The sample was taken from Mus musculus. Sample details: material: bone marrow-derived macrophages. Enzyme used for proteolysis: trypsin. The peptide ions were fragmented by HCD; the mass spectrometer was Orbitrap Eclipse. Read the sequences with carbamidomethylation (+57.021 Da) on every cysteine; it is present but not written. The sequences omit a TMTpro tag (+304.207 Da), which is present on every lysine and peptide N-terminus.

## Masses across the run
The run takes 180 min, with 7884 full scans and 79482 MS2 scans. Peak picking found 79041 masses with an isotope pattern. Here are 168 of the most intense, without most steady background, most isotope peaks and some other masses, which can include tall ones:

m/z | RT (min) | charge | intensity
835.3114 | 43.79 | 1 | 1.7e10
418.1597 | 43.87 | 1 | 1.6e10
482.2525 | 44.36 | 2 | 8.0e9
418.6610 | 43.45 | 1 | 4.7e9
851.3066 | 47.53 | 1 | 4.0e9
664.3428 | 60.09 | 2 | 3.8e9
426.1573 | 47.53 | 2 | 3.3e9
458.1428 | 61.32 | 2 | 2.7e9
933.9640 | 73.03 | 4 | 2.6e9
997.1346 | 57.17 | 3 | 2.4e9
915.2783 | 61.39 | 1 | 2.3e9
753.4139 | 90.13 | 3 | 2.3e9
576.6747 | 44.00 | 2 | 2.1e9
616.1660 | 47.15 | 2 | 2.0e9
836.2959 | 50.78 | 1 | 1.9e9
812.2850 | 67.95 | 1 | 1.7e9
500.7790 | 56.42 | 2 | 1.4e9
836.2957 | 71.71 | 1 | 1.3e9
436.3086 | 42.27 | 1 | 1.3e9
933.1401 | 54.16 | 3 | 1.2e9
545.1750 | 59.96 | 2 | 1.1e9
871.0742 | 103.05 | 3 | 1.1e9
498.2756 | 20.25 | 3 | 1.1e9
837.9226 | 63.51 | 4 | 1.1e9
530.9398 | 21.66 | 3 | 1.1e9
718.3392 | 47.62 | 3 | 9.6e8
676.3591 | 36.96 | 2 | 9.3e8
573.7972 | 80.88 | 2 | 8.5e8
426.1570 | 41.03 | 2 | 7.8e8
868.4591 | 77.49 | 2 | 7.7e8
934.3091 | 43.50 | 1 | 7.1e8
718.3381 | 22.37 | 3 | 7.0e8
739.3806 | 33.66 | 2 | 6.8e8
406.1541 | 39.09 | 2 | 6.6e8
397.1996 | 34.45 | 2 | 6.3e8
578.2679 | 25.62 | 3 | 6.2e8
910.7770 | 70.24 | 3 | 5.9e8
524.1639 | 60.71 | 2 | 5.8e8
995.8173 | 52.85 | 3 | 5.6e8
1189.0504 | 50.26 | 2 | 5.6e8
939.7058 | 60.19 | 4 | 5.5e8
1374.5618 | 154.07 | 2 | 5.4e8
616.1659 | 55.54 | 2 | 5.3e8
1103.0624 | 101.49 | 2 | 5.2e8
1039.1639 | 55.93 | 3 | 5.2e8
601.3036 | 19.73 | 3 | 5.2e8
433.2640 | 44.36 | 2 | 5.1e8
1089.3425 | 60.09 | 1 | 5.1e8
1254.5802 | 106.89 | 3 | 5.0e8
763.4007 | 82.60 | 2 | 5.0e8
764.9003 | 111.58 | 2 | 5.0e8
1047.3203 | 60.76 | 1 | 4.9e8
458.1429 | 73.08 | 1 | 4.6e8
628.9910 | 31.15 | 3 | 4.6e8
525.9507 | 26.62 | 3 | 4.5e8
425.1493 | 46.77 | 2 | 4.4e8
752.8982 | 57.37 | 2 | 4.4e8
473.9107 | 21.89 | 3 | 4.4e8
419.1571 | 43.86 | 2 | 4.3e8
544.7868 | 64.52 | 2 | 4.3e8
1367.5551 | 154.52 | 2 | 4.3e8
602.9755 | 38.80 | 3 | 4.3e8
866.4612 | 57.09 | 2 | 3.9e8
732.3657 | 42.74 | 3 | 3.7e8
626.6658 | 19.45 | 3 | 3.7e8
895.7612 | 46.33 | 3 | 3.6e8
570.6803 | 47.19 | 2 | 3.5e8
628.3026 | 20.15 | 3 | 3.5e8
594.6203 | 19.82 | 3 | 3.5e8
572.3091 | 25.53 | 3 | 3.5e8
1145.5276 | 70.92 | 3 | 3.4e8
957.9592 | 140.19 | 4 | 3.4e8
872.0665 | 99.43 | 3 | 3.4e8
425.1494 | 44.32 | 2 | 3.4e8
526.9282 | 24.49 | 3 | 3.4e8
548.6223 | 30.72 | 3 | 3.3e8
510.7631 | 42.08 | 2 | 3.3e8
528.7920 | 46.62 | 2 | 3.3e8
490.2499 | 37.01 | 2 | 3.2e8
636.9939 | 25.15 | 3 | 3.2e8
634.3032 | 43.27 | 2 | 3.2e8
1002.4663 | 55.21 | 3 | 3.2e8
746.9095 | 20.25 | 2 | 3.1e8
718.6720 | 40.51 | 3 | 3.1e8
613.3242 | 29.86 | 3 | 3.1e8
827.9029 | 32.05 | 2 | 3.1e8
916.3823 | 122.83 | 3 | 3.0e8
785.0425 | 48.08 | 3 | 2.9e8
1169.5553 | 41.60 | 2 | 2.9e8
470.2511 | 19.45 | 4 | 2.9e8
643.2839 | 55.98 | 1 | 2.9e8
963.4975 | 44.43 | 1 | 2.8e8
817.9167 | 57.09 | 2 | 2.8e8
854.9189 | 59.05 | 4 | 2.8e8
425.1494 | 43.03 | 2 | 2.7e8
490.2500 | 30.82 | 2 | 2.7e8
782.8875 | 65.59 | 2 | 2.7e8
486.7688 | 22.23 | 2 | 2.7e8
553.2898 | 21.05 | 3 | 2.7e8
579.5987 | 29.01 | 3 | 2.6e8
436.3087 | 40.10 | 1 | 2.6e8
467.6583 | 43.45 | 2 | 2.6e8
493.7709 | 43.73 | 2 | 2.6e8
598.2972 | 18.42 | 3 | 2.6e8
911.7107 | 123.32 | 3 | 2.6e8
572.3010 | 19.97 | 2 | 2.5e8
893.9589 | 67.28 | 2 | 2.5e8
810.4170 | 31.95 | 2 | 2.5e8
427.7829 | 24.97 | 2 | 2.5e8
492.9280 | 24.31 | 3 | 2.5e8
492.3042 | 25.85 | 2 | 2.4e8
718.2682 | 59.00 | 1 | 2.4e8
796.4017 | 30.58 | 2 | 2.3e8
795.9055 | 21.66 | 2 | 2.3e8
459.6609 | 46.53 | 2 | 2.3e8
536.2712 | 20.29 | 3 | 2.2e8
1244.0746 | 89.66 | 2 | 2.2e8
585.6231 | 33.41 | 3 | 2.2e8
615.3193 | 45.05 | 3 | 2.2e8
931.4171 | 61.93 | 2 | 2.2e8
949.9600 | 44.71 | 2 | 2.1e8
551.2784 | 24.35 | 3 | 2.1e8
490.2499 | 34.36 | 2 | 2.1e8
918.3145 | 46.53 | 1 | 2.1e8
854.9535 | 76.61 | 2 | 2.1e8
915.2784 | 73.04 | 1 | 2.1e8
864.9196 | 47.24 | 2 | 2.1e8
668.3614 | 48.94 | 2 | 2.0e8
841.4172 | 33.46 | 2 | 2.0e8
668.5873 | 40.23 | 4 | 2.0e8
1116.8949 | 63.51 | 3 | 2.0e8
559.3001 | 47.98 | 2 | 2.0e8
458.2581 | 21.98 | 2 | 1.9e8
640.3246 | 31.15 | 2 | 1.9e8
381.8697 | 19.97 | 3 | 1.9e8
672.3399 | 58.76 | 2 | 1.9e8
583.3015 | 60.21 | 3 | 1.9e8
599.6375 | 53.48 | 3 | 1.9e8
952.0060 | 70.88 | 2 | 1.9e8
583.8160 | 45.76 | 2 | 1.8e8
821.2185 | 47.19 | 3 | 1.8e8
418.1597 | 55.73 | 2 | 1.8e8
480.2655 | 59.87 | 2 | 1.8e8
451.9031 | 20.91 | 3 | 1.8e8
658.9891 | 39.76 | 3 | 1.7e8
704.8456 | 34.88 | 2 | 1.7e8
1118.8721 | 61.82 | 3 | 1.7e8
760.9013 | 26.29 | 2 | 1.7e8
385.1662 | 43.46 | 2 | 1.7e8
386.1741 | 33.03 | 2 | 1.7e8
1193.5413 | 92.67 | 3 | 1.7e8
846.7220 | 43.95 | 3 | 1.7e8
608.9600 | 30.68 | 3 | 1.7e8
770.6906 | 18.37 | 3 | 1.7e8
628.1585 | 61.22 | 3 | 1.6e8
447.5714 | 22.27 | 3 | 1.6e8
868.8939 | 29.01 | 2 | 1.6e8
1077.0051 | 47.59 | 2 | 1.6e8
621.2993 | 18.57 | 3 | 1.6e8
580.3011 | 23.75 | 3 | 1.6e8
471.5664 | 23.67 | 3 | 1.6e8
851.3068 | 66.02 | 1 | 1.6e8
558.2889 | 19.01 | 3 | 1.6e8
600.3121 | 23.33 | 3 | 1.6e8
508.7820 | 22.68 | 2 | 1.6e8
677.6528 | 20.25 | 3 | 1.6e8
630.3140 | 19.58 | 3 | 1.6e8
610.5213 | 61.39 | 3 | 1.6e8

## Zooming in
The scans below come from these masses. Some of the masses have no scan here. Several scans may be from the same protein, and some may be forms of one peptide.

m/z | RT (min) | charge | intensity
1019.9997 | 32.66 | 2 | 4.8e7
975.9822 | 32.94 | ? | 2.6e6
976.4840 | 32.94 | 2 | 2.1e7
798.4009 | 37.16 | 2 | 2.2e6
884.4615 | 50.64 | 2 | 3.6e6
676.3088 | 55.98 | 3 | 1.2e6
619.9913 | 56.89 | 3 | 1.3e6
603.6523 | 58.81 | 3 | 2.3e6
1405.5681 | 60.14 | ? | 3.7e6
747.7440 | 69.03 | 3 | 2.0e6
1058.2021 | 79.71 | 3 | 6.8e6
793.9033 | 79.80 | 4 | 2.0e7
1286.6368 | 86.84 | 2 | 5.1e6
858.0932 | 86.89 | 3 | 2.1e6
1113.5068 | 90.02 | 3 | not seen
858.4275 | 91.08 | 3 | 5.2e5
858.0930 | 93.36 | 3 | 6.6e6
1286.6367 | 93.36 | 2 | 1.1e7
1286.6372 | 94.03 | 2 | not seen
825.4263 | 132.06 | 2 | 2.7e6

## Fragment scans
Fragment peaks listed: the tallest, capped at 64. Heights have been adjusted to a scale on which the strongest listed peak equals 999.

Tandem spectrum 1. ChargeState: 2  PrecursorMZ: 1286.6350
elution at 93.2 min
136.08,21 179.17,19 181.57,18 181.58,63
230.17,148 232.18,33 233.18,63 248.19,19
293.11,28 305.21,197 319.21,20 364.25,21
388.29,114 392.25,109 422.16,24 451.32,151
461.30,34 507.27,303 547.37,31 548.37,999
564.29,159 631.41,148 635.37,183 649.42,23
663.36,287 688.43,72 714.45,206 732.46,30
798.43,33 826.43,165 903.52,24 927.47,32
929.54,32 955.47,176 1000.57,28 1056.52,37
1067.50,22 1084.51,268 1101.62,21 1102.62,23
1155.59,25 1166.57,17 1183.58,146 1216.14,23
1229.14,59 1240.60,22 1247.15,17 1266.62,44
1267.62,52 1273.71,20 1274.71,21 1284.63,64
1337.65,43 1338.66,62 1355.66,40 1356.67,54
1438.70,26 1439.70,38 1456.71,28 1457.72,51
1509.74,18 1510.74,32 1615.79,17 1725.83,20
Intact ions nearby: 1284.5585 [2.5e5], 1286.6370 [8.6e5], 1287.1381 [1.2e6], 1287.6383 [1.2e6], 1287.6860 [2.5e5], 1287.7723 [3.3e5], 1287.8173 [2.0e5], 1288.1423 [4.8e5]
Peptide: SDGVYEEVTATASQTT[+79.9663]PK
Reliability: uncertain
Competing matches: SDGVYEEVTATAS[+79.9663]QTTPK - outside chance; SDGVYEEVTATASQT[+79.9663]TPK - outside chance
The peaks do not settle the modification site.
Source protein: High affinity immunoglobulin gamma Fc receptor I (Fcgr1, P26151)
Peaks accounted for under the best match: y1 at 451.32 | y2 at 548.37 | b1 at 392.25 | b2 at 507.27 | b3 at 564.29 | b4 at 663.36 | b5 at 826.43 | b6 at 955.47 | b7 at 1084.51 | b8 at 1183.58 | b9 at 1284.63 | b10 at 1355.66 | b11 at 1456.71 | y3-H3PO4 at 631.41 | y4-H3PO4 at 732.46 | b9-H2O at 1266.62 | b10-H2O at 1337.65 | b11-H2O at 1438.70 | b12-H2O at 1509.74 | a1 at 364.25 | a4 at 635.37 | a5 at 798.43 | a6 at 927.47 | a7 at 1056.52 | a8 at 1155.59 | YE internal at 293.11 | YEE internal at 422.16 | immonium Y at 136.08 | intact tag at 305.21 | b9-H2O isotope at 1267.62 | b10-H2O isotope at 1338.66 | b10 isotope at 1356.67 | b11-H2O isotope at 1439.70 | b12-H2O isotope at 1510.74

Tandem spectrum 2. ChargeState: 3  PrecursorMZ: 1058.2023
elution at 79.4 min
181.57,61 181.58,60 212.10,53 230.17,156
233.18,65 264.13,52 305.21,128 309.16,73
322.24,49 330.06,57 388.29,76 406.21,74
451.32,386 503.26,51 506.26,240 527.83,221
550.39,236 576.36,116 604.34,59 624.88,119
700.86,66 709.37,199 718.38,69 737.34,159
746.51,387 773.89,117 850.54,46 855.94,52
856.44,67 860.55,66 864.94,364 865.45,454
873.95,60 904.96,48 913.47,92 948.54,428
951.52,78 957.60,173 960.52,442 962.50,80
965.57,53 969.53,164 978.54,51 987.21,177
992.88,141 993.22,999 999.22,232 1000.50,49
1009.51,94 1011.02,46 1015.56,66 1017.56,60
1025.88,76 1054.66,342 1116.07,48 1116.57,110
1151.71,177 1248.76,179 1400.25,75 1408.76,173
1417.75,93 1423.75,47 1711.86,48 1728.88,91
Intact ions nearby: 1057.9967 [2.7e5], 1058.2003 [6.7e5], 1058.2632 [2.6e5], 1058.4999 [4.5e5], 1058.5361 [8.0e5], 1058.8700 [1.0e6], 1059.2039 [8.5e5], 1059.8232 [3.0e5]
Peptide: TGIRTDS[+79.9663]REDEIS[+79.9663]PPPPNPVVK
Reliability: probable
Competing matches: T[+79.9663]GIRTDSREDEIS[+79.9663]PPPPNPVVK - outside chance
The peaks do not settle the modification site.
Source protein: cAMP-dependent protein kinase type I-alpha regulatory subunit (Prkar1a, Q9DBC7)
Peaks accounted for under the best match: y1 at 451.32 | y2 at 550.39 | y4 at 746.51 | y5 at 860.55 | y6 at 957.60 | y7 at 1054.66 | y7(2+) at 527.83 | y8 at 1151.71 | y9 at 1248.76 | y9(2+) at 624.88 | b6 at 948.54 | b7-H3PO4 at 1017.56 | b10-H3PO4 at 1417.75 | b10-H3PO4(2+) at 709.37 | b11-H3PO4(2+) at 773.89 | PPN internal at 309.16 | PPPN internal at 406.21 | PPPPN internal at 503.26 | PPNPVV internal at 604.34 | intact tag at 305.21

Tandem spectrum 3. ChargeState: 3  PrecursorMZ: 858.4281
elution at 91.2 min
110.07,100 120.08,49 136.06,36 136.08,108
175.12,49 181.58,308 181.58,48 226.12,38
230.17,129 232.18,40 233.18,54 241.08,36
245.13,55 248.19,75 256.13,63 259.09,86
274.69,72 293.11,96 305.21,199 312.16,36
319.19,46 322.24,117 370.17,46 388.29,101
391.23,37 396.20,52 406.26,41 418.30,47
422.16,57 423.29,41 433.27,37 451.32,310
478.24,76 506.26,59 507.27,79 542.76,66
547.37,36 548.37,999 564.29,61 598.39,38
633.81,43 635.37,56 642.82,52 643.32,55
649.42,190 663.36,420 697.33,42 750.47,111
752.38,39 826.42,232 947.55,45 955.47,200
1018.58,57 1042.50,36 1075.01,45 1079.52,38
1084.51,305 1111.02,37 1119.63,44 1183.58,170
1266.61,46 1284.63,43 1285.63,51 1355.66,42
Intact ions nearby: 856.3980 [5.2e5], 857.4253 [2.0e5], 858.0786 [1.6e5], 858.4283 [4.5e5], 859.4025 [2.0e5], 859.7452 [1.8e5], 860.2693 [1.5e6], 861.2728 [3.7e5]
Peptide: SDGVYEEVTATAS[+79.9663]QTTPK picked at isotope +1
Reliability: probable
Source protein: High affinity immunoglobulin gamma Fc receptor I (Fcgr1, P26151)
Peaks accounted for: y1 at 451.32 | y2 at 548.37 | y2(2+) at 274.69 | y3 at 649.42 | y4 at 750.47 | b2 at 507.27 | b3 at 564.29 | b4 at 663.36 | b5 at 826.42 | b6 at 955.47 | b7 at 1084.51 | b8 at 1183.58 | b9 at 1284.63 | b10 at 1355.66 | y6-H3PO4 at 947.55 | y7-H3PO4 at 1018.58 | y8-H3PO4 at 1119.63 | b9-H2O at 1266.61 | a4 at 635.37 | EE-H2O internal at 241.08 | EE internal at 259.09 | YE internal at 293.11 | YEE internal at 422.16 | immonium Y at 136.08 | intact tag at 305.21 | b9 isotope at 1285.63

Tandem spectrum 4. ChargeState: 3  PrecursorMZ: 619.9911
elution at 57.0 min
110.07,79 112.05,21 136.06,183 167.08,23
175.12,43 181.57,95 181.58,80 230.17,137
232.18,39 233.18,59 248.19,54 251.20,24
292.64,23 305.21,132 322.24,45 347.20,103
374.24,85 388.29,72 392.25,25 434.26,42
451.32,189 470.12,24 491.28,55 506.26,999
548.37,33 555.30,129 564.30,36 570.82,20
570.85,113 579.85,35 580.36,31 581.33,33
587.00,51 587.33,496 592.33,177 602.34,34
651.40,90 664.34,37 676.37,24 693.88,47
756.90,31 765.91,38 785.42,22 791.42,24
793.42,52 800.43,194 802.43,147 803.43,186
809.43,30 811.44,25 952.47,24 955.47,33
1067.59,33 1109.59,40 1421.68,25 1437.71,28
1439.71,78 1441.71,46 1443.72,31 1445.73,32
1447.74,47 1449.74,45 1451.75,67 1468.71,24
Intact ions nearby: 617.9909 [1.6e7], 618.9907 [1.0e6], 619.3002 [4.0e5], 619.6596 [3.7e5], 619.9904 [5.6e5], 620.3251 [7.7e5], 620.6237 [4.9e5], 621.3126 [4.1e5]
Peptide: S[+79.9663]YRLTSDAEK
Reliability: secure
Source protein: E3 ubiquitin-protein ligase RNF123 (Rnf123, Q5XPI3)
Peaks accounted for: y1 at 451.32 | y2 at 580.36 | y3 at 651.40 | y7 at 1067.59 | y9(2+) at 693.88 | b3-H3PO4(2+) at 347.20 | b7-H3PO4 at 1109.59 | b7-H3PO4(2+) at 555.30 | precursor-H3PO4(3+) at 587.33 | intact tag at 305.21

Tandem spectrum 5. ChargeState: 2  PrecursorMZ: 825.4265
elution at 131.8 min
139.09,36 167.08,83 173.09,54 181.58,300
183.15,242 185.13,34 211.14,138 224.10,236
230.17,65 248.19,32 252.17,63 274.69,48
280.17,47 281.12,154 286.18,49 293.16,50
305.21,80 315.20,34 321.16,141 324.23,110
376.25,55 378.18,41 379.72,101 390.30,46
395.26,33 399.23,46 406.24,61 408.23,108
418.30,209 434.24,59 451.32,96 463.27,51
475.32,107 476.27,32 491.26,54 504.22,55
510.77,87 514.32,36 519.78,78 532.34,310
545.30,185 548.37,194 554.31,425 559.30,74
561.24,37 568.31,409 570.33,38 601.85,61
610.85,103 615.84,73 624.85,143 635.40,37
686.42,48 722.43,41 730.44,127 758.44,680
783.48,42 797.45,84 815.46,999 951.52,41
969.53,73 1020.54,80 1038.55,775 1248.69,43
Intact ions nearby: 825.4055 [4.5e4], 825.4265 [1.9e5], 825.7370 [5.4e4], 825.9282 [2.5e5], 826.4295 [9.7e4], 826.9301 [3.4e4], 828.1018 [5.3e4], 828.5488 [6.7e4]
Peptide: LGGPEGPGS[+79.9663]PLLAT
Reliability: secure
Source protein: INO80 complex subunit B (Ino80b, Q99PT3)
Peaks accounted for: y5 at 514.32 | b1 at 418.30 | b2 at 475.32 | b3 at 532.34 | b5 at 758.44 | b6 at 815.46 | b8 at 969.53 | y2-H2O at 173.09 | y3-H2O at 286.18 | y11-H3PO4 at 1020.54 | b6-H2O at 797.45 | b8-H2O at 951.52 | b9-H3PO4 at 1038.55 | b11-H3PO4 at 1248.69 | a1 at 390.30 | a5 at 730.44 | PL-CO internal at 183.15 | LA internal at 185.13 | PL internal at 211.14 | PLL internal at 324.23 | PLLA internal at 395.26 | intact tag at 305.21

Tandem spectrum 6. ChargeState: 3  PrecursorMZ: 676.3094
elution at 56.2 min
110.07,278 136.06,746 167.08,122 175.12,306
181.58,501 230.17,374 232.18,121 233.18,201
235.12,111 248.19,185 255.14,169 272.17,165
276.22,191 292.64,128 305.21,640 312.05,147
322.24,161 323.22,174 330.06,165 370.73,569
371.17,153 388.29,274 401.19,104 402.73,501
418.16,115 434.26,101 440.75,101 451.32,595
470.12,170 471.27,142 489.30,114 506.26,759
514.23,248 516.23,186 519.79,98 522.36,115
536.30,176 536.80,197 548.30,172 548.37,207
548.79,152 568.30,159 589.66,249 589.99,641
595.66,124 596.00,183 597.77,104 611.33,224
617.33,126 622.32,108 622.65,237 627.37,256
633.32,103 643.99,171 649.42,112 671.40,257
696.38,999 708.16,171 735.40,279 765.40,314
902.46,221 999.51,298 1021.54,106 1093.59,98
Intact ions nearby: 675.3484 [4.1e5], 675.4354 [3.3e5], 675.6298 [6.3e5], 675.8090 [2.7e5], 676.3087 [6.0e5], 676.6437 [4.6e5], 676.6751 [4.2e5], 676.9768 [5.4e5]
Peptide: M[+15.9949]TLS[+79.9663]PPHS[+79.9663]PQGAAPR
Reliability: probable
Competing matches: M[+15.9949]T[+79.9663]LSPPHS[+79.9663]PQGAAPR - outside chance
The peaks do not settle the modification site.
Source protein: Isoform 2 of Transcriptional-regulating factor 1 (Trerf1, Q8BXJ2-2)
Peaks accounted for under the best match: y1 at 175.12 | y2 at 272.17 | y5 at 471.27 | y7 at 696.38 | y11(2+) at 597.77 | y2-NH3 at 255.14 | y8-H3PO4 at 765.40 | y9-H3PO4 at 902.46 | y10-H3PO4 at 999.51 | y11-H3PO4(2+) at 548.79 | b2-CH4SO at 489.30 | b4-H3PO4 at 735.40 | immonium H at 110.07 | intact tag at 305.21

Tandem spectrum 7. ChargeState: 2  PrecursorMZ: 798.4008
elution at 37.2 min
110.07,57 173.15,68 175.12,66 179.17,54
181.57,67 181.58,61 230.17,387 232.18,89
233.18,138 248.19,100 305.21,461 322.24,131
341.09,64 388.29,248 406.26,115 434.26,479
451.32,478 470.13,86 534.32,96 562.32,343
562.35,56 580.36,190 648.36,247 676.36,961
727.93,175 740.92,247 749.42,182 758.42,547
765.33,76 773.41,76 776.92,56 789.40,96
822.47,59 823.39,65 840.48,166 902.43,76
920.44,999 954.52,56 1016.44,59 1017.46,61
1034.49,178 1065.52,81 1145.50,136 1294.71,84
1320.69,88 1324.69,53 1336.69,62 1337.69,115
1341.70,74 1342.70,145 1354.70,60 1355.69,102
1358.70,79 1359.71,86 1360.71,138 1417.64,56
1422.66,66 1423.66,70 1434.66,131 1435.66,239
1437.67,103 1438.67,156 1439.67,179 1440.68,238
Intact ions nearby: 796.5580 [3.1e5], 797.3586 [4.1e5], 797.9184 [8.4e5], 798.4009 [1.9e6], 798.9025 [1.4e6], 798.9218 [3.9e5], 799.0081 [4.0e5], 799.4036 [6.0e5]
Peptide: EQNPY[+79.9663]EK
Reliability: secure
Source protein: Pituitary tumor-transforming gene 1 protein-interacting protein (Pttg1ip, Q8R143)
Peaks accounted for: y1 at 451.32 | y2 at 580.36 | y3 at 823.39 | y4 at 920.44 | y5 at 1034.49 | b1 at 434.26 | b2 at 562.32 | b3 at 676.36 | b4 at 773.41 | b5 at 1016.44 | y2-H2O at 562.35 | y4-H2O at 902.43 | y5-NH3 at 1017.46 | a1 at 406.26 | a2 at 534.32 | a3 at 648.36 | precursor-H2O(2+) at 789.40 | PY[+79.9663] internal at 341.09 | PY[+79.9663]E internal at 470.13 | intact tag at 305.21

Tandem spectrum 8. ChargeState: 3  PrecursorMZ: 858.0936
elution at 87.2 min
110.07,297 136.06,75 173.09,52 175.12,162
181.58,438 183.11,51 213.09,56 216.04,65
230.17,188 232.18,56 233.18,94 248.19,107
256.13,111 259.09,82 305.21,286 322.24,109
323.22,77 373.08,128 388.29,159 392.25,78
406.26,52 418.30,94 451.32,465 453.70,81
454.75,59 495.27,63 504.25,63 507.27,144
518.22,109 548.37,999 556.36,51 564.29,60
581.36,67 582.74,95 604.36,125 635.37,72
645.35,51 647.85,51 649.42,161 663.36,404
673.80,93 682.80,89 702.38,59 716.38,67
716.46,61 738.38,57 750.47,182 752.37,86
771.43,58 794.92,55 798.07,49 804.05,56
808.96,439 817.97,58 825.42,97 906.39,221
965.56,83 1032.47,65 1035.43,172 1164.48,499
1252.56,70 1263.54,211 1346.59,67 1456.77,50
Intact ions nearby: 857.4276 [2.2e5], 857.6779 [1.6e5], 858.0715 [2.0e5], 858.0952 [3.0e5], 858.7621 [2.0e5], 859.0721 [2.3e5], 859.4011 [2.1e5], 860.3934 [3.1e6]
Peptide: SDGVY[+79.9663]EEVTATASQTTPK
Reliability: secure
Source protein: High affinity immunoglobulin gamma Fc receptor I (Fcgr1, P26151)
Peaks accounted for: y1 at 451.32 | y2 at 548.37 | y3 at 649.42 | y4 at 750.47 | y6 at 965.56 | b1 at 392.25 | b2 at 507.27 | b3 at 564.29 | b4 at 663.36 | b5 at 906.39 | b6 at 1035.43 | b7 at 1164.48 | b8 at 1263.54 | b4-H2O at 645.35 | b9-H2O at 1346.59 | a4 at 635.37 | TA internal at 173.09 | EE internal at 259.09 | Y[+79.9663]E internal at 373.08 | immonium Y(ph) at 216.04 | intact tag at 305.21

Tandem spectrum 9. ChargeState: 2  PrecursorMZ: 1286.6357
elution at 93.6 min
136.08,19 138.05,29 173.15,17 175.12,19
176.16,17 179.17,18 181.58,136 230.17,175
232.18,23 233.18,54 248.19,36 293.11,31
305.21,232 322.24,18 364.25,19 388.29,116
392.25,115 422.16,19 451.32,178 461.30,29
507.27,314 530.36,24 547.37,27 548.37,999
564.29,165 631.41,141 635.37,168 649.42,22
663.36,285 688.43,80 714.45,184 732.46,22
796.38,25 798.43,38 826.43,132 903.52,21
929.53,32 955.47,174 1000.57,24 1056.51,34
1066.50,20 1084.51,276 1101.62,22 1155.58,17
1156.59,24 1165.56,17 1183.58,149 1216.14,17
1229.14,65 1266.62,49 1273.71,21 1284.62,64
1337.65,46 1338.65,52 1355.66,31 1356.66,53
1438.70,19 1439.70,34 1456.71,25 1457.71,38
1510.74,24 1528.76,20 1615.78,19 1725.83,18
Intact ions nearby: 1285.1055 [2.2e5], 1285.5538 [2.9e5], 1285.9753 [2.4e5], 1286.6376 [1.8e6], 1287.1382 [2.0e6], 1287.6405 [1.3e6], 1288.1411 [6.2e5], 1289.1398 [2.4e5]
Peptide: SDGVYEEVTATASQTT[+79.9663]PK
Reliability: uncertain
Competing matches: SDGVYEEVTATAS[+79.9663]QTTPK - outside chance; SDGVYEEVTATASQT[+79.9663]TPK - outside chance
The peaks do not settle the modification site.
Source protein: High affinity immunoglobulin gamma Fc receptor I (Fcgr1, P26151)
Peaks accounted for under the best match: y1 at 451.32 | y2 at 548.37 | b1 at 392.25 | b2 at 507.27 | b3 at 564.29 | b4 at 663.36 | b5 at 826.43 | b6 at 955.47 | b7 at 1084.51 | b8 at 1183.58 | b9 at 1284.62 | b10 at 1355.66 | b11 at 1456.71 | y2-H2O at 530.36 | y3-H3PO4 at 631.41 | y4-H3PO4 at 732.46 | b7-H2O at 1066.50 | b8-H2O at 1165.56 | b9-H2O at 1266.62 | b10-H2O at 1337.65 | b11-H2O at 1438.70 | a1 at 364.25 | a4 at 635.37 | a5 at 798.43 | a7 at 1056.51 | a8 at 1155.58 | YE internal at 293.11 | YEE internal at 422.16 | immonium Y at 136.08 | intact tag at 305.21 | a8 isotope at 1156.59 | b10-H2O isotope at 1338.65 | b11 isotope at 1457.71

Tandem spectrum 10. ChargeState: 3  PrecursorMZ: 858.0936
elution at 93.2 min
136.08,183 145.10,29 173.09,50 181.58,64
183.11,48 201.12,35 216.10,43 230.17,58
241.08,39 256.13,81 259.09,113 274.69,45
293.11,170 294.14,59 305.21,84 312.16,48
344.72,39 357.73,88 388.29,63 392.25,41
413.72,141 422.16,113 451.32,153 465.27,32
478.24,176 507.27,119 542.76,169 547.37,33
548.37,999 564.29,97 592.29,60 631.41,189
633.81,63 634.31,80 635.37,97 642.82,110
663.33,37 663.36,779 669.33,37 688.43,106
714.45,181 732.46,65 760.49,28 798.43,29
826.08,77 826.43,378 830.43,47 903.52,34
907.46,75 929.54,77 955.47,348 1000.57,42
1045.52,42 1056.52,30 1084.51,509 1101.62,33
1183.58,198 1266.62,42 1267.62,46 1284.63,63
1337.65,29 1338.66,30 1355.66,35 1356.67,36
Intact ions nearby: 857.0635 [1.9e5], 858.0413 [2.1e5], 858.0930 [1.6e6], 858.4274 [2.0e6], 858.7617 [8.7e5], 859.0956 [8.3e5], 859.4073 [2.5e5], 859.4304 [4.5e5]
Same precursor as scan 8, but 6 min later. A modification may sit on another residue here, which would move the fragments between the two sites. Recurring here: scan 8's b1, b2, b3, b4, y1 and y2.
Peptide: SDGVYEEVTATASQTT[+79.9663]PK
Reliability: probable
Source protein: High affinity immunoglobulin gamma Fc receptor I (Fcgr1, P26151)
Peaks accounted for: y1 at 451.32 | y2 at 548.37 | y2(2+) at 274.69 | y4 at 830.43 | y6 at 1045.52 | b1 at 392.25 | b2 at 507.27 | b3 at 564.29 | b4 at 663.36 | b5 at 826.43 | b6 at 955.47 | b7 at 1084.51 | b8 at 1183.58 | b9 at 1284.63 | b10 at 1355.66 | y3-H3PO4 at 631.41 | y4-H3PO4 at 732.46 | b9-H2O at 1266.62 | b10-H2O at 1337.65 | a4 at 635.37 | a5 at 798.43 | a7 at 1056.52 | TA-CO internal at 145.10 | TA internal at 173.09 | VT-H2O internal at 183.11 | VT internal at 201.12 | SQ internal at 216.10 | EE-H2O internal at 241.08 | EE internal at 259.09 | YE internal at 293.11 | YEE internal at 422.16 | immonium Y at 136.08 | intact tag at 305.21 | b9-H2O isotope at 1267.62 | b10-H2O isotope at 1338.66 | b10 isotope at 1356.67

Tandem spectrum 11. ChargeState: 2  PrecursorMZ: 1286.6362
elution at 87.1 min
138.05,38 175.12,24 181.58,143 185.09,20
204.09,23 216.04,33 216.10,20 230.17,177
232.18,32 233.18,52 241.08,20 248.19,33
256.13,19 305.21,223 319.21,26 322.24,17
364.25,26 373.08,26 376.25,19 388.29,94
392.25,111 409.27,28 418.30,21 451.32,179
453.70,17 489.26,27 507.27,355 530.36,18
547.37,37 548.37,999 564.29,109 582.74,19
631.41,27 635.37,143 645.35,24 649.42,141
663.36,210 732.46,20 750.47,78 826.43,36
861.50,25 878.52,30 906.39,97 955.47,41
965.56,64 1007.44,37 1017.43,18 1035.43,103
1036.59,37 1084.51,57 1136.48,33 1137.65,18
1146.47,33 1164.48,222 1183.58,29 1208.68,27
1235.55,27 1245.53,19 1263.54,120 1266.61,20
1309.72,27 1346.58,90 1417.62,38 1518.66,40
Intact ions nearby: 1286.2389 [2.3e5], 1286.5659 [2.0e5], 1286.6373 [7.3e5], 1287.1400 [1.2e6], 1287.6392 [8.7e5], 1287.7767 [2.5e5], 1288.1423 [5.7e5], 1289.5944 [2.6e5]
The same neutral mass as scan 8, in a different charge state and at about the same time. Shared peaks include scan 8's b6, b7, b8, y1, y2, y3, y4 and y6.
Peptide: SDGVY[+79.9663]EEVTATASQTTPK
Reliability: secure
Source protein: High affinity immunoglobulin gamma Fc receptor I (Fcgr1, P26151)
Peaks accounted for: y1 at 451.32 | y2 at 548.37 | y3 at 649.42 | y4 at 750.47 | y5 at 878.52 | y6 at 965.56 | y7 at 1036.59 | y8 at 1137.65 | y9 at 1208.68 | y10 at 1309.72 | y14(2+) at 955.47 | b1 at 392.25 | b2 at 507.27 | b3 at 564.29 | b4 at 663.36 | b5 at 906.39 | b6 at 1035.43 | b7 at 1164.48 | b8 at 1263.54 | y2-H2O at 530.36 | y3-H2O at 631.41 | y4-H2O at 732.46 | y5-NH3 at 861.50 | b2-H2O at 489.26 | b4-H2O at 645.35 | b6-H2O at 1017.43 | b7-H2O at 1146.47 | b8-H2O at 1245.53 | b9-H2O at 1346.58 | b10-H2O at 1417.62 | b11-H2O at 1518.66 | a1 at 364.25 | a4 at 635.37 | a6 at 1007.44 | a7 at 1136.48 | a8 at 1235.55 | SQ internal at 216.10 | Y[+79.9663]E internal at 373.08 | immonium Y(ph) at 216.04 | intact tag at 305.21

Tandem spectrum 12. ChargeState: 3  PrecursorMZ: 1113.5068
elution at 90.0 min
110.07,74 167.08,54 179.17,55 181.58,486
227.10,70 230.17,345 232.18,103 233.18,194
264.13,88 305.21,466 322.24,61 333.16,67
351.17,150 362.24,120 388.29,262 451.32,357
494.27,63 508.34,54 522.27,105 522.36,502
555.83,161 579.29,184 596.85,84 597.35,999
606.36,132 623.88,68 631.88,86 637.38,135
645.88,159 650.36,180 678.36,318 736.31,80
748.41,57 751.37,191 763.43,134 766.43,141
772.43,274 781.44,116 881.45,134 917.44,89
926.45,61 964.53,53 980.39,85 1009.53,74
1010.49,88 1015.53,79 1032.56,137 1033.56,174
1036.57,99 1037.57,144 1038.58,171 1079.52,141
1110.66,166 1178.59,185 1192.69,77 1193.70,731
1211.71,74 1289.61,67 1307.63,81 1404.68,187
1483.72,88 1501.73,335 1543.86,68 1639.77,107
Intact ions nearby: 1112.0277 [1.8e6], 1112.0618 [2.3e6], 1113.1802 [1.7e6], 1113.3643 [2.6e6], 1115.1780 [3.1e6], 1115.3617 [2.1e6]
Peptide: GCGVKT[+79.9663]PPSS[+79.9663]PPEVS[+79.9663]EDEDAK
Reliability: favoured
Competing matches: GCGVKTPPS[+79.9663]S[+79.9663]PPEVS[+79.9663]EDEDAK - outside chance; GCGVKT[+79.9663]PPS[+79.9663]SPPEVS[+79.9663]EDEDAK - outside chance
The peaks do not settle the modification site.
Source protein: RNA-binding motif protein, X-linked 2 (Rbmx2, Q8R0F5)
Peaks accounted for under the best match: y1 at 451.32 | y2 at 522.36 | y3 at 637.38 | y4 at 766.43 | y5 at 881.45 | y6 at 1010.49 | b1 at 362.24 | b2 at 522.27 | b3 at 579.29 | b4 at 678.36 | b5 at 1110.66 | b5(2+) at 555.83 | y4-H2O at 748.41 | y7-H3PO4 at 1079.52 | y8-H3PO4 at 1178.59 | y9-H3PO4 at 1307.63 | y10-H3PO4 at 1404.68 | y11-H3PO4 at 1501.73 | y11-H3PO4(2+) at 751.37 | b6-H3PO4 at 1193.70 | b6-H3PO4(2+) at 597.35 | b7-H3PO4(2+) at 645.88 | a2 at 494.27 | a4 at 650.36 | PE internal at 227.10 | intact tag at 305.21

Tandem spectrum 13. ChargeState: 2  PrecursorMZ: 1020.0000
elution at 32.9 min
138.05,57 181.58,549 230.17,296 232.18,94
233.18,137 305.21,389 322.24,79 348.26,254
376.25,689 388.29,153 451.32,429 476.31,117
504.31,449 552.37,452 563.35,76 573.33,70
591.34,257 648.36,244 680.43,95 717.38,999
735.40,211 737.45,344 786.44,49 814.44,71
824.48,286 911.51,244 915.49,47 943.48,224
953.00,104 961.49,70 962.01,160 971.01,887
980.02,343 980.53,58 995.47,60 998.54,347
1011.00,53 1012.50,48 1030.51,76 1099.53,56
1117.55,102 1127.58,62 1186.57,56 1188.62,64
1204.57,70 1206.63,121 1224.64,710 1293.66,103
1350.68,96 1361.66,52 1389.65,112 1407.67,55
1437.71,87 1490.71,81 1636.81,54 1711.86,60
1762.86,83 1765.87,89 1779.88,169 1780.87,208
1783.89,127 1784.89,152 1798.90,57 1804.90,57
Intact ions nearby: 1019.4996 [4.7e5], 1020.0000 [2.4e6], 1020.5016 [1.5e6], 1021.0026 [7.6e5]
Peptide: AQSGS[+79.9663]PESSSGQTK
Reliability: secure
Source protein: Isoform 2 of Transcriptional-regulating factor 1 (Trerf1, Q8BXJ2-2) (or a close relative)
Peaks accounted for: y1 at 451.32 | y2 at 552.37 | y3 at 680.43 | y4 at 737.45 | y5 at 824.48 | y6 at 911.51 | y7 at 998.54 | y8 at 1127.58 | y9 at 1224.64 | b1 at 376.25 | b2 at 504.31 | b3 at 591.34 | b4 at 648.36 | y7-H2O at 980.53 | y9-H2O at 1206.63 | y10-H3PO4 at 1293.66 | y11-H3PO4 at 1350.68 | y12-H3PO4 at 1437.71 | b3-H2O at 573.33 | b5-H3PO4 at 717.38 | b6-H3PO4 at 814.44 | b7-H3PO4 at 943.48 | b8-H3PO4 at 1030.51 | b9-H3PO4 at 1117.55 | b10-H3PO4 at 1204.57 | b12-H3PO4 at 1389.65 | b13-H3PO4 at 1490.71 | a1 at 348.26 | a2 at 476.31 | a3 at 563.35 | precursor-H3PO4(2+) at 971.01 | precursor-H2O(2+) at 1011.00 | intact tag at 305.21

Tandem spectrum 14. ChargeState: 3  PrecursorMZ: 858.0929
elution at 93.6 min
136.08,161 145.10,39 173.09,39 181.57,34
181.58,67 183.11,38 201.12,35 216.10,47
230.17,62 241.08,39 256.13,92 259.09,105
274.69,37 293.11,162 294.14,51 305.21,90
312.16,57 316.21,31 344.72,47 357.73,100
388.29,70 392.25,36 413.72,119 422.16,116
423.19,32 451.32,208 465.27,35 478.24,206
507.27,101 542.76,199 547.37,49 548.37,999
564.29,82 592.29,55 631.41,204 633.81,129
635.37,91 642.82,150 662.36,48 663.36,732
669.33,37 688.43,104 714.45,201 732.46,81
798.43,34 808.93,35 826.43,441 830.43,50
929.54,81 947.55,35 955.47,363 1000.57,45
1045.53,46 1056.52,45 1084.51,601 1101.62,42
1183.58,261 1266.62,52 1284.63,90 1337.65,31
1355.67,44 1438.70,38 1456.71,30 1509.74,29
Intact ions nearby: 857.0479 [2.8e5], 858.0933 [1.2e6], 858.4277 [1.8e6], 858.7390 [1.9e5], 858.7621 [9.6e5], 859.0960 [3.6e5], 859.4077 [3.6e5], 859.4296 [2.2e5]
Same neutral mass as scan 11, at another charge, but 7 min later. A modification may sit on another residue here, which would move the fragments between the two sites. The peaks in common include that scan's b1, b2, b3, b4, y1 and y2.
Peptide: SDGVYEEVTATASQTT[+79.9663]PK
Reliability: secure
Source protein: High affinity immunoglobulin gamma Fc receptor I (Fcgr1, P26151)
Peaks accounted for: y1 at 451.32 | y2 at 548.37 | y2(2+) at 274.69 | y4 at 830.43 | y6 at 1045.53 | b1 at 392.25 | b2 at 507.27 | b3 at 564.29 | b4 at 663.36 | b5 at 826.43 | b6 at 955.47 | b7 at 1084.51 | b8 at 1183.58 | b9 at 1284.63 | b10 at 1355.67 | b11 at 1456.71 | y3-H3PO4 at 631.41 | y3-H3PO4(2+) at 316.21 | y4-H3PO4 at 732.46 | y6-H3PO4 at 947.55 | b9-H2O at 1266.62 | b10-H2O at 1337.65 | b11-H2O at 1438.70 | b12-H2O at 1509.74 | a4 at 635.37 | a5 at 798.43 | a7 at 1056.52 | TA-CO internal at 145.10 | TA internal at 173.09 | VT-H2O internal at 183.11 | VT internal at 201.12 | SQ internal at 216.10 | EE-H2O internal at 241.08 | EE internal at 259.09 | YE internal at 293.11 | YEE internal at 422.16 | immonium Y at 136.08 | intact tag at 305.21

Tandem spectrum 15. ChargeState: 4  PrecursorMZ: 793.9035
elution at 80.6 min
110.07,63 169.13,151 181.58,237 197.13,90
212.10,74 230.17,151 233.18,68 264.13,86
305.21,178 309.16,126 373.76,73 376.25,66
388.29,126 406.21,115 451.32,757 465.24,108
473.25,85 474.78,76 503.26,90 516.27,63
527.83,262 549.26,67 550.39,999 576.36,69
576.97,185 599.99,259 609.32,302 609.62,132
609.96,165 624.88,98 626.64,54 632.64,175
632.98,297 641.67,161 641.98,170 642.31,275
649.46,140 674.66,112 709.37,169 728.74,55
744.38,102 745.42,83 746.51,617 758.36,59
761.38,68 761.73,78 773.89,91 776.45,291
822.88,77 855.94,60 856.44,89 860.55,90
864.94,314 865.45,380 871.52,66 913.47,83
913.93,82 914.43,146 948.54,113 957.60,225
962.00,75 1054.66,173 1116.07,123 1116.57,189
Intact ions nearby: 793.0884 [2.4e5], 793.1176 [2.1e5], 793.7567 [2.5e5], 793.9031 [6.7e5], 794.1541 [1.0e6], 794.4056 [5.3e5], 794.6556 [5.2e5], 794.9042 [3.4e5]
The same neutral mass as scan 2, in a different charge state. The peaks in common include that scan's y1, y2, y4, y5, y6, y7, y7(2+) and y9(2+).
Peptide: TGIRTDS[+79.9663]REDEIS[+79.9663]PPPPNPVVK
Reliability: secure
Source protein: cAMP-dependent protein kinase type I-alpha regulatory subunit (Prkar1a, Q9DBC7)
Peaks accounted for: y1 at 451.32 | y2 at 550.39 | y3 at 649.46 | y4 at 746.51 | y4(2+) at 373.76 | y5 at 860.55 | y6 at 957.60 | y7 at 1054.66 | y7(2+) at 527.83 | y9(2+) at 624.88 | b6 at 948.54 | b6(2+) at 474.78 | b10(2+) at 758.36 | b11(2+) at 822.88 | b10-H3PO4(2+) at 709.37 | b11-H3PO4(2+) at 773.89 | b13-H3PO4(2+) at 913.93 | PPN internal at 309.16 | PPPN internal at 406.21 | PPPPN internal at 503.26 | intact tag at 305.21 | b13-H3PO4(2+) isotope at 914.43

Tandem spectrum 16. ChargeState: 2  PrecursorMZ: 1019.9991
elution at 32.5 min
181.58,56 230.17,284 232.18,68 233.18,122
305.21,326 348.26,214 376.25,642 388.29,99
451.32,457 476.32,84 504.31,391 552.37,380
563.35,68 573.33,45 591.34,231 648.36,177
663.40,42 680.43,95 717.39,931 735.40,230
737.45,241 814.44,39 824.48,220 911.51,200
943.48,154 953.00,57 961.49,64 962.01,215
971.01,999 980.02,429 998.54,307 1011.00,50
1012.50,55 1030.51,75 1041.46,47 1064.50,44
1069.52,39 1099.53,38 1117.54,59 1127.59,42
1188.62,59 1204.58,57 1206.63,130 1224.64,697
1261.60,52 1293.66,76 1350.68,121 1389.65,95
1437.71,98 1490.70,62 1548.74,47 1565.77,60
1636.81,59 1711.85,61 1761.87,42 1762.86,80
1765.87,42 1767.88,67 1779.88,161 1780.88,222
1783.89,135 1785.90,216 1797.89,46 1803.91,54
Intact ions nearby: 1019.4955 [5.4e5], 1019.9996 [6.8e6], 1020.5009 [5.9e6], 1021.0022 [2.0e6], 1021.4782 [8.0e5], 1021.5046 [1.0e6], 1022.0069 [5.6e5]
The same precursor as scan 13 and at about the same time. Recurring here: scan 13's y2, y3, y4, y5, y6, y7, y8 and y9.
Peptide: AQSGS[+79.9663]PESSSGQTK
Reliability: secure
Source protein: Isoform 2 of Transcriptional-regulating factor 1 (Trerf1, Q8BXJ2-2) (or a close relative)
Peaks accounted for: y1 at 451.32 | y2 at 552.37 | y3 at 680.43 | y4 at 737.45 | y5 at 824.48 | y6 at 911.51 | y7 at 998.54 | y8 at 1127.59 | y9 at 1224.64 | b1 at 376.25 | b2 at 504.31 | b3 at 591.34 | b4 at 648.36 | b7 at 1041.46 | y3-NH3 at 663.40 | y9-H2O at 1206.63 | y10-H3PO4 at 1293.66 | y11-H3PO4 at 1350.68 | y12-H3PO4 at 1437.71 | y13-H3PO4 at 1565.77 | b3-H2O at 573.33 | b5-H3PO4 at 717.39 | b6-H3PO4 at 814.44 | b7-H3PO4 at 943.48 | b8-H3PO4 at 1030.51 | b9-H3PO4 at 1117.54 | b10-H3PO4 at 1204.58 | b11-H3PO4 at 1261.60 | b12-H3PO4 at 1389.65 | b13-H3PO4 at 1490.70 | a1 at 348.26 | a2 at 476.32 | a3 at 563.35 | precursor-H3PO4(2+) at 971.01 | precursor-H2O(2+) at 1011.00 | intact tag at 305.21

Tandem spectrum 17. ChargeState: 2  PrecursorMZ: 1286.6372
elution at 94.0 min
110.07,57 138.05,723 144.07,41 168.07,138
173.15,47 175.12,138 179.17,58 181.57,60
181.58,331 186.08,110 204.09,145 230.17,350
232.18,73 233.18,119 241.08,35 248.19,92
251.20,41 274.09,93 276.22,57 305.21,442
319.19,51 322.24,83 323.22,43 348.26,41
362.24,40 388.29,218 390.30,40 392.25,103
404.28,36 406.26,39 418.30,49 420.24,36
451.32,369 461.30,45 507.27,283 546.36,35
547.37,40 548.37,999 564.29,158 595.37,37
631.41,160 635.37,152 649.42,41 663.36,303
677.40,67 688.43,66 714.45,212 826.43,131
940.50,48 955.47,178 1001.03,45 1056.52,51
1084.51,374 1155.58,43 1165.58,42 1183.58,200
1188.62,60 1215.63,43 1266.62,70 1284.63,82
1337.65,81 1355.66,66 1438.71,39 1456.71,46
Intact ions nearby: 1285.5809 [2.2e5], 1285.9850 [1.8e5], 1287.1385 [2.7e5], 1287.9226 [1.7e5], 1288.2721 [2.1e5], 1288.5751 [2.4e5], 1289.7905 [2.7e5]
The same neutral mass as scan 8, at another charge, but 7 min later. A modification may sit on another residue here, which would move the fragments between the two sites. The peaks in common include scan 8's b1, b2, b3, b4, y1, y2 and y3.
Peptide: SDGVYEEVTATAS[+79.9663]QTTPK
Reliability: uncertain
Competing matches: SDGVYEEVTATASQTT[+79.9663]PK - outside chance; SDGVYEEVTATASQT[+79.9663]TPK - outside chance
The peaks do not settle the modification site.
Source protein: High affinity immunoglobulin gamma Fc receptor I (Fcgr1, P26151)
Peaks accounted for under the best match: y1 at 451.32 | y2 at 548.37 | y3 at 649.42 | b1 at 392.25 | b2 at 507.27 | b3 at 564.29 | b4 at 663.36 | b5 at 826.43 | b6 at 955.47 | b7 at 1084.51 | b8 at 1183.58 | b9 at 1284.63 | b10 at 1355.66 | b11 at 1456.71 | y3-H2O at 631.41 | b8-H2O at 1165.58 | b9-H2O at 1266.62 | b10-H2O at 1337.65 | b11-H2O at 1438.71 | a4 at 635.37 | a7 at 1056.52 | a8 at 1155.58 | intact tag at 305.21

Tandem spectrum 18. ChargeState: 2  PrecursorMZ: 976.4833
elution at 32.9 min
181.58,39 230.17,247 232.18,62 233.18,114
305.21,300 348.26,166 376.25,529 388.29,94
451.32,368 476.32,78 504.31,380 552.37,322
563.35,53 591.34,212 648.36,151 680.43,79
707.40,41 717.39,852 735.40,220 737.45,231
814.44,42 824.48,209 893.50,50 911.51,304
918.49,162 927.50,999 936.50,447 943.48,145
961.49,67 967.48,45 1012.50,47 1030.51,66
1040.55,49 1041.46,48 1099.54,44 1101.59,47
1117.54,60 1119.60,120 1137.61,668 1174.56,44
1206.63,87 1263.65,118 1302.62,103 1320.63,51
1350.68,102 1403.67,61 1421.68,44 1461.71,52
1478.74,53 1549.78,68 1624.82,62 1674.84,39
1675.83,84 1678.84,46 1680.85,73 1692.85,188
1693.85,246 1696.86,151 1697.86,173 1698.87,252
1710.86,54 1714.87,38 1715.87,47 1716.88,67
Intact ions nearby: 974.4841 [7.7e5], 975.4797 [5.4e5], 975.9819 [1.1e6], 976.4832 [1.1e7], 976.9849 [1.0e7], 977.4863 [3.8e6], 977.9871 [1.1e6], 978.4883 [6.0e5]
Peptide: AQSGS[+79.9663]PESSGQTK
Reliability: secure
Source protein: a variant or close relative of Isoform 2 of Transcriptional-regulating factor 1 (Trerf1, Q8BXJ2-2)
Peaks accounted for: y1 at 451.32 | y2 at 552.37 | y3 at 680.43 | y4 at 737.45 | y5 at 824.48 | y6 at 911.51 | y7 at 1040.55 | y8 at 1137.61 | b1 at 376.25 | b2 at 504.31 | b3 at 591.34 | b4 at 648.36 | b7 at 1041.46 | y6-H2O at 893.50 | y8-H2O at 1119.60 | y9-H3PO4 at 1206.63 | y10-H3PO4 at 1263.65 | y11-H3PO4 at 1350.68 | y12-H3PO4 at 1478.74 | b5-H3PO4 at 717.39 | b6-H3PO4 at 814.44 | b7-H3PO4 at 943.48 | b8-H3PO4 at 1030.51 | b9-H3PO4 at 1117.54 | b10-H3PO4 at 1174.56 | b11-H3PO4 at 1302.62 | b12-H3PO4 at 1403.67 | a1 at 348.26 | a2 at 476.32 | a3 at 563.35 | precursor-H3PO4(2+) at 927.50 | precursor-H2O(2+) at 967.48 | intact tag at 305.21

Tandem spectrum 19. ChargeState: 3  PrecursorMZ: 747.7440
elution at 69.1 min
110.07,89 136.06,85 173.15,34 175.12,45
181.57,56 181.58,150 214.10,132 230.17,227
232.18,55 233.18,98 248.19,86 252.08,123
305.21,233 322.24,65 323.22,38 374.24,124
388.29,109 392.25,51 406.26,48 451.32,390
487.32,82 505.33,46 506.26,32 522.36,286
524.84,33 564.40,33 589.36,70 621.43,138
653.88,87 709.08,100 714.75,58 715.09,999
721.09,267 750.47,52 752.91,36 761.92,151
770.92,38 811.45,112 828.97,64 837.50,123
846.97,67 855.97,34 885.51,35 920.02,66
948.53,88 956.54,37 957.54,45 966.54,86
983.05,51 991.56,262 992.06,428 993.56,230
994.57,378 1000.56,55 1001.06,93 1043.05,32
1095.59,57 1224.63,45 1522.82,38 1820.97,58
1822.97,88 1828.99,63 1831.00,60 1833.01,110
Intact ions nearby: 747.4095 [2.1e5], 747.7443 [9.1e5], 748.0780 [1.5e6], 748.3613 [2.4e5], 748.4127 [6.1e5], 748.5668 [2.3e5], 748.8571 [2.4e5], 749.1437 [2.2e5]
Peptide: S[+79.9663]IKEEESEVAK
Reliability: secure
Source protein: Isoform 2 of Transcriptional-regulating factor 1 (Trerf1, Q8BXJ2-2) (or a close relative)
Peaks accounted for: y1 at 451.32 | y2 at 522.36 | y3 at 621.43 | y4 at 750.47 | y5 at 837.50 | y6 at 966.54 | y7 at 1095.59 | y8 at 1224.63 | y9(2+) at 828.97 | y10(2+) at 885.51 | y2-NH3 at 505.33 | y6-H2O at 948.53 | b2-H3PO4 at 487.32 | b3-NH3 at 1000.56 | b4-H3PO4(2+) at 524.84 | b5-H3PO4(2+) at 589.36 | b6-H3PO4(2+) at 653.88 | b8-H3PO4 at 1522.82 | b8-H3PO4(2+) at 761.92 | b9-H3PO4(2+) at 811.45 | b10-H3PO4(2+) at 846.97 | precursor-H3PO4(3+) at 715.09 | intact tag at 305.21

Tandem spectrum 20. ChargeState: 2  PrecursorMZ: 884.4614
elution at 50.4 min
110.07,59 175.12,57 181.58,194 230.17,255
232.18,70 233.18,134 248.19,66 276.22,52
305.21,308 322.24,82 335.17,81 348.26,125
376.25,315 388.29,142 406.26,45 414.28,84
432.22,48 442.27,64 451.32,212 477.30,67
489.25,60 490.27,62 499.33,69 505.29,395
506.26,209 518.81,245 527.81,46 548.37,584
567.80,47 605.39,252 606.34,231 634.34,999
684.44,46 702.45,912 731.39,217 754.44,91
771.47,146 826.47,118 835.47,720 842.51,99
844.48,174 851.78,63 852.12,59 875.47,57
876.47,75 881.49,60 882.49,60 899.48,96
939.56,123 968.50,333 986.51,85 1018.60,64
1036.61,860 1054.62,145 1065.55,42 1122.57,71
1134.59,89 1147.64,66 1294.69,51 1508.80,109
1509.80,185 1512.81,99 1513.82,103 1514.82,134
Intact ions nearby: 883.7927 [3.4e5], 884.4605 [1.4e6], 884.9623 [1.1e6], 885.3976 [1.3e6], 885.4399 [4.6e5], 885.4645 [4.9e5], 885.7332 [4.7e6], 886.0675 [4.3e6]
Peptide: AEEPPAS[+79.9663]PGPK
Reliability: secure
Source protein: DDB1- and CUL4-associated factor 5 (Dcaf5, Q80T85)
Peaks accounted for: y1 at 451.32 | y2 at 548.37 | y3 at 605.39 | y4 at 702.45 | y8 at 1134.59 | y8(2+) at 567.80 | b1 at 376.25 | b2 at 505.29 | b3 at 634.34 | b4 at 731.39 | b6 at 899.48 | y4-H2O at 684.44 | y5-H3PO4 at 771.47 | y6-H3PO4 at 842.51 | y7-H3PO4 at 939.56 | y8-H3PO4 at 1036.61 | y8-H3PO4(2+) at 518.81 | y10-H3PO4 at 1294.69 | b7-H3PO4 at 968.50 | b8-H3PO4 at 1065.55 | b9-H3PO4 at 1122.57 | a1 at 348.26 | a2 at 477.30 | a3 at 606.34 | precursor-H3PO4(2+) at 835.47 | intact tag at 305.21

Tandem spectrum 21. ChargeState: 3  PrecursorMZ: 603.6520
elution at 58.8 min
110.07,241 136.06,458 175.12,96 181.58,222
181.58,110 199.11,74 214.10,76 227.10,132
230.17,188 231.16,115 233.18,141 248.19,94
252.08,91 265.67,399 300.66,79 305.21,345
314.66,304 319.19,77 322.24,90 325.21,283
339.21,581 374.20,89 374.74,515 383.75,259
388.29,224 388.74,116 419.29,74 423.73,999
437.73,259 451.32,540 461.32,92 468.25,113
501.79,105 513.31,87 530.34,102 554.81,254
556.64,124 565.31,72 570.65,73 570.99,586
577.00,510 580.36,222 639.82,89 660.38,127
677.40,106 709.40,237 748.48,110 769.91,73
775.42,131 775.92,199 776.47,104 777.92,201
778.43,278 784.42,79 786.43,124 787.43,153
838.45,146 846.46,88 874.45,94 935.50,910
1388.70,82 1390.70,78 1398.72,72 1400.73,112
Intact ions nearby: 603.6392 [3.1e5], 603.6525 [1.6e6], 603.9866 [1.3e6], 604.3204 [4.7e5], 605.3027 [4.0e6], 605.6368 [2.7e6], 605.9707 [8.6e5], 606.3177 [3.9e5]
Peptide: RS[+79.9663]FVPEEEK
Reliability: secure
Source protein: PHD finger protein 14 (Phf14, Q9D4H9)
Peaks accounted for: y1 at 451.32 | y2 at 580.36 | y3 at 709.40 | y4 at 838.45 | y5 at 935.50 | y5(2+) at 468.25 | b1 at 461.32 | b1(2+) at 231.16 | b2(2+) at 314.66 | b4 at 874.45 | b4(2+) at 437.73 | b2-H3PO4 at 530.34 | b2-H3PO4(2+) at 265.67 | b3-H3PO4 at 677.40 | b3-H3PO4(2+) at 339.21 | b4-H3PO4 at 776.47 | b4-H3PO4(2+) at 388.74 | b6-H3PO4(2+) at 501.79 | a4 at 846.46 | precursor-H3PO4(3+) at 570.99 | intact tag at 305.21

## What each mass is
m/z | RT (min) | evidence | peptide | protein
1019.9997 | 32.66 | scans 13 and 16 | AQSGS[+79.9663]PESSSGQTK | Trerf1 (or a close relative)
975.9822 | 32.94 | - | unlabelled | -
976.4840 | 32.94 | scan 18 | AQSGS[+79.9663]PESSGQTK | a variant or close relative of Trerf1
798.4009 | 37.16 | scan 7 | EQNPY[+79.9663]EK | Pttg1ip
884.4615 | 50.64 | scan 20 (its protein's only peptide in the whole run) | AEEPPAS[+79.9663]PGPK | Dcaf5 (rests on one peptide)
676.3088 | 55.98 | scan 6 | M[+15.9949]TLS[+79.9663]PPHS[+79.9663]PQGAAPR (site uncertain) | Trerf1
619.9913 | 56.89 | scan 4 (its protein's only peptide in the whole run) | S[+79.9663]YRLTSDAEK | Rnf123 (rests on one peptide)
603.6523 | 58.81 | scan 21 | RS[+79.9663]FVPEEEK | Phf14
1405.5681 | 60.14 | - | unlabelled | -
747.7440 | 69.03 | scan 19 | S[+79.9663]IKEEESEVAK | Trerf1 (or a close relative)
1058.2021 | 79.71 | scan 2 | TGIRTDS[+79.9663]REDEIS[+79.9663]PPPPNPVVK (site uncertain) | Prkar1a
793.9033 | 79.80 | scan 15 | TGIRTDS[+79.9663]REDEIS[+79.9663]PPPPNPVVK | Prkar1a
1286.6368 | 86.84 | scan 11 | SDGVY[+79.9663]EEVTATASQTTPK | Fcgr1
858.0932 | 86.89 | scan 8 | SDGVY[+79.9663]EEVTATASQTTPK | Fcgr1
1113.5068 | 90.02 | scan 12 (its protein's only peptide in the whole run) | GCGVKT[+79.9663]PPSS[+79.9663]PPEVS[+79.9663]EDEDAK (site uncertain) | Rbmx2 (rests on one peptide)
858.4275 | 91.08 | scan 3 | SDGVYEEVTATAS[+79.9663]QTTPK picked at isotope +1 | Fcgr1
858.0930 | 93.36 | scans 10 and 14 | SDGVYEEVTATASQTT[+79.9663]PK | Fcgr1
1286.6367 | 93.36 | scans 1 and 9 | SDGVYEEVTATASQTT[+79.9663]PK (site uncertain) | Fcgr1
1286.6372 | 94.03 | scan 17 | SDGVYEEVTATAS[+79.9663]QTTPK (site uncertain) | Fcgr1
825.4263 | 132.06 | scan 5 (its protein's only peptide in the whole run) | LGGPEGPGS[+79.9663]PLLAT | Ino80b (rests on one peptide)

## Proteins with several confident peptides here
- Scans 6, 13, 16, 18 and 19: 4 peptides of Isoform 2 of Transcriptional-regulating factor 1 (Trerf1, Q8BXJ2-2) or of its close relatives.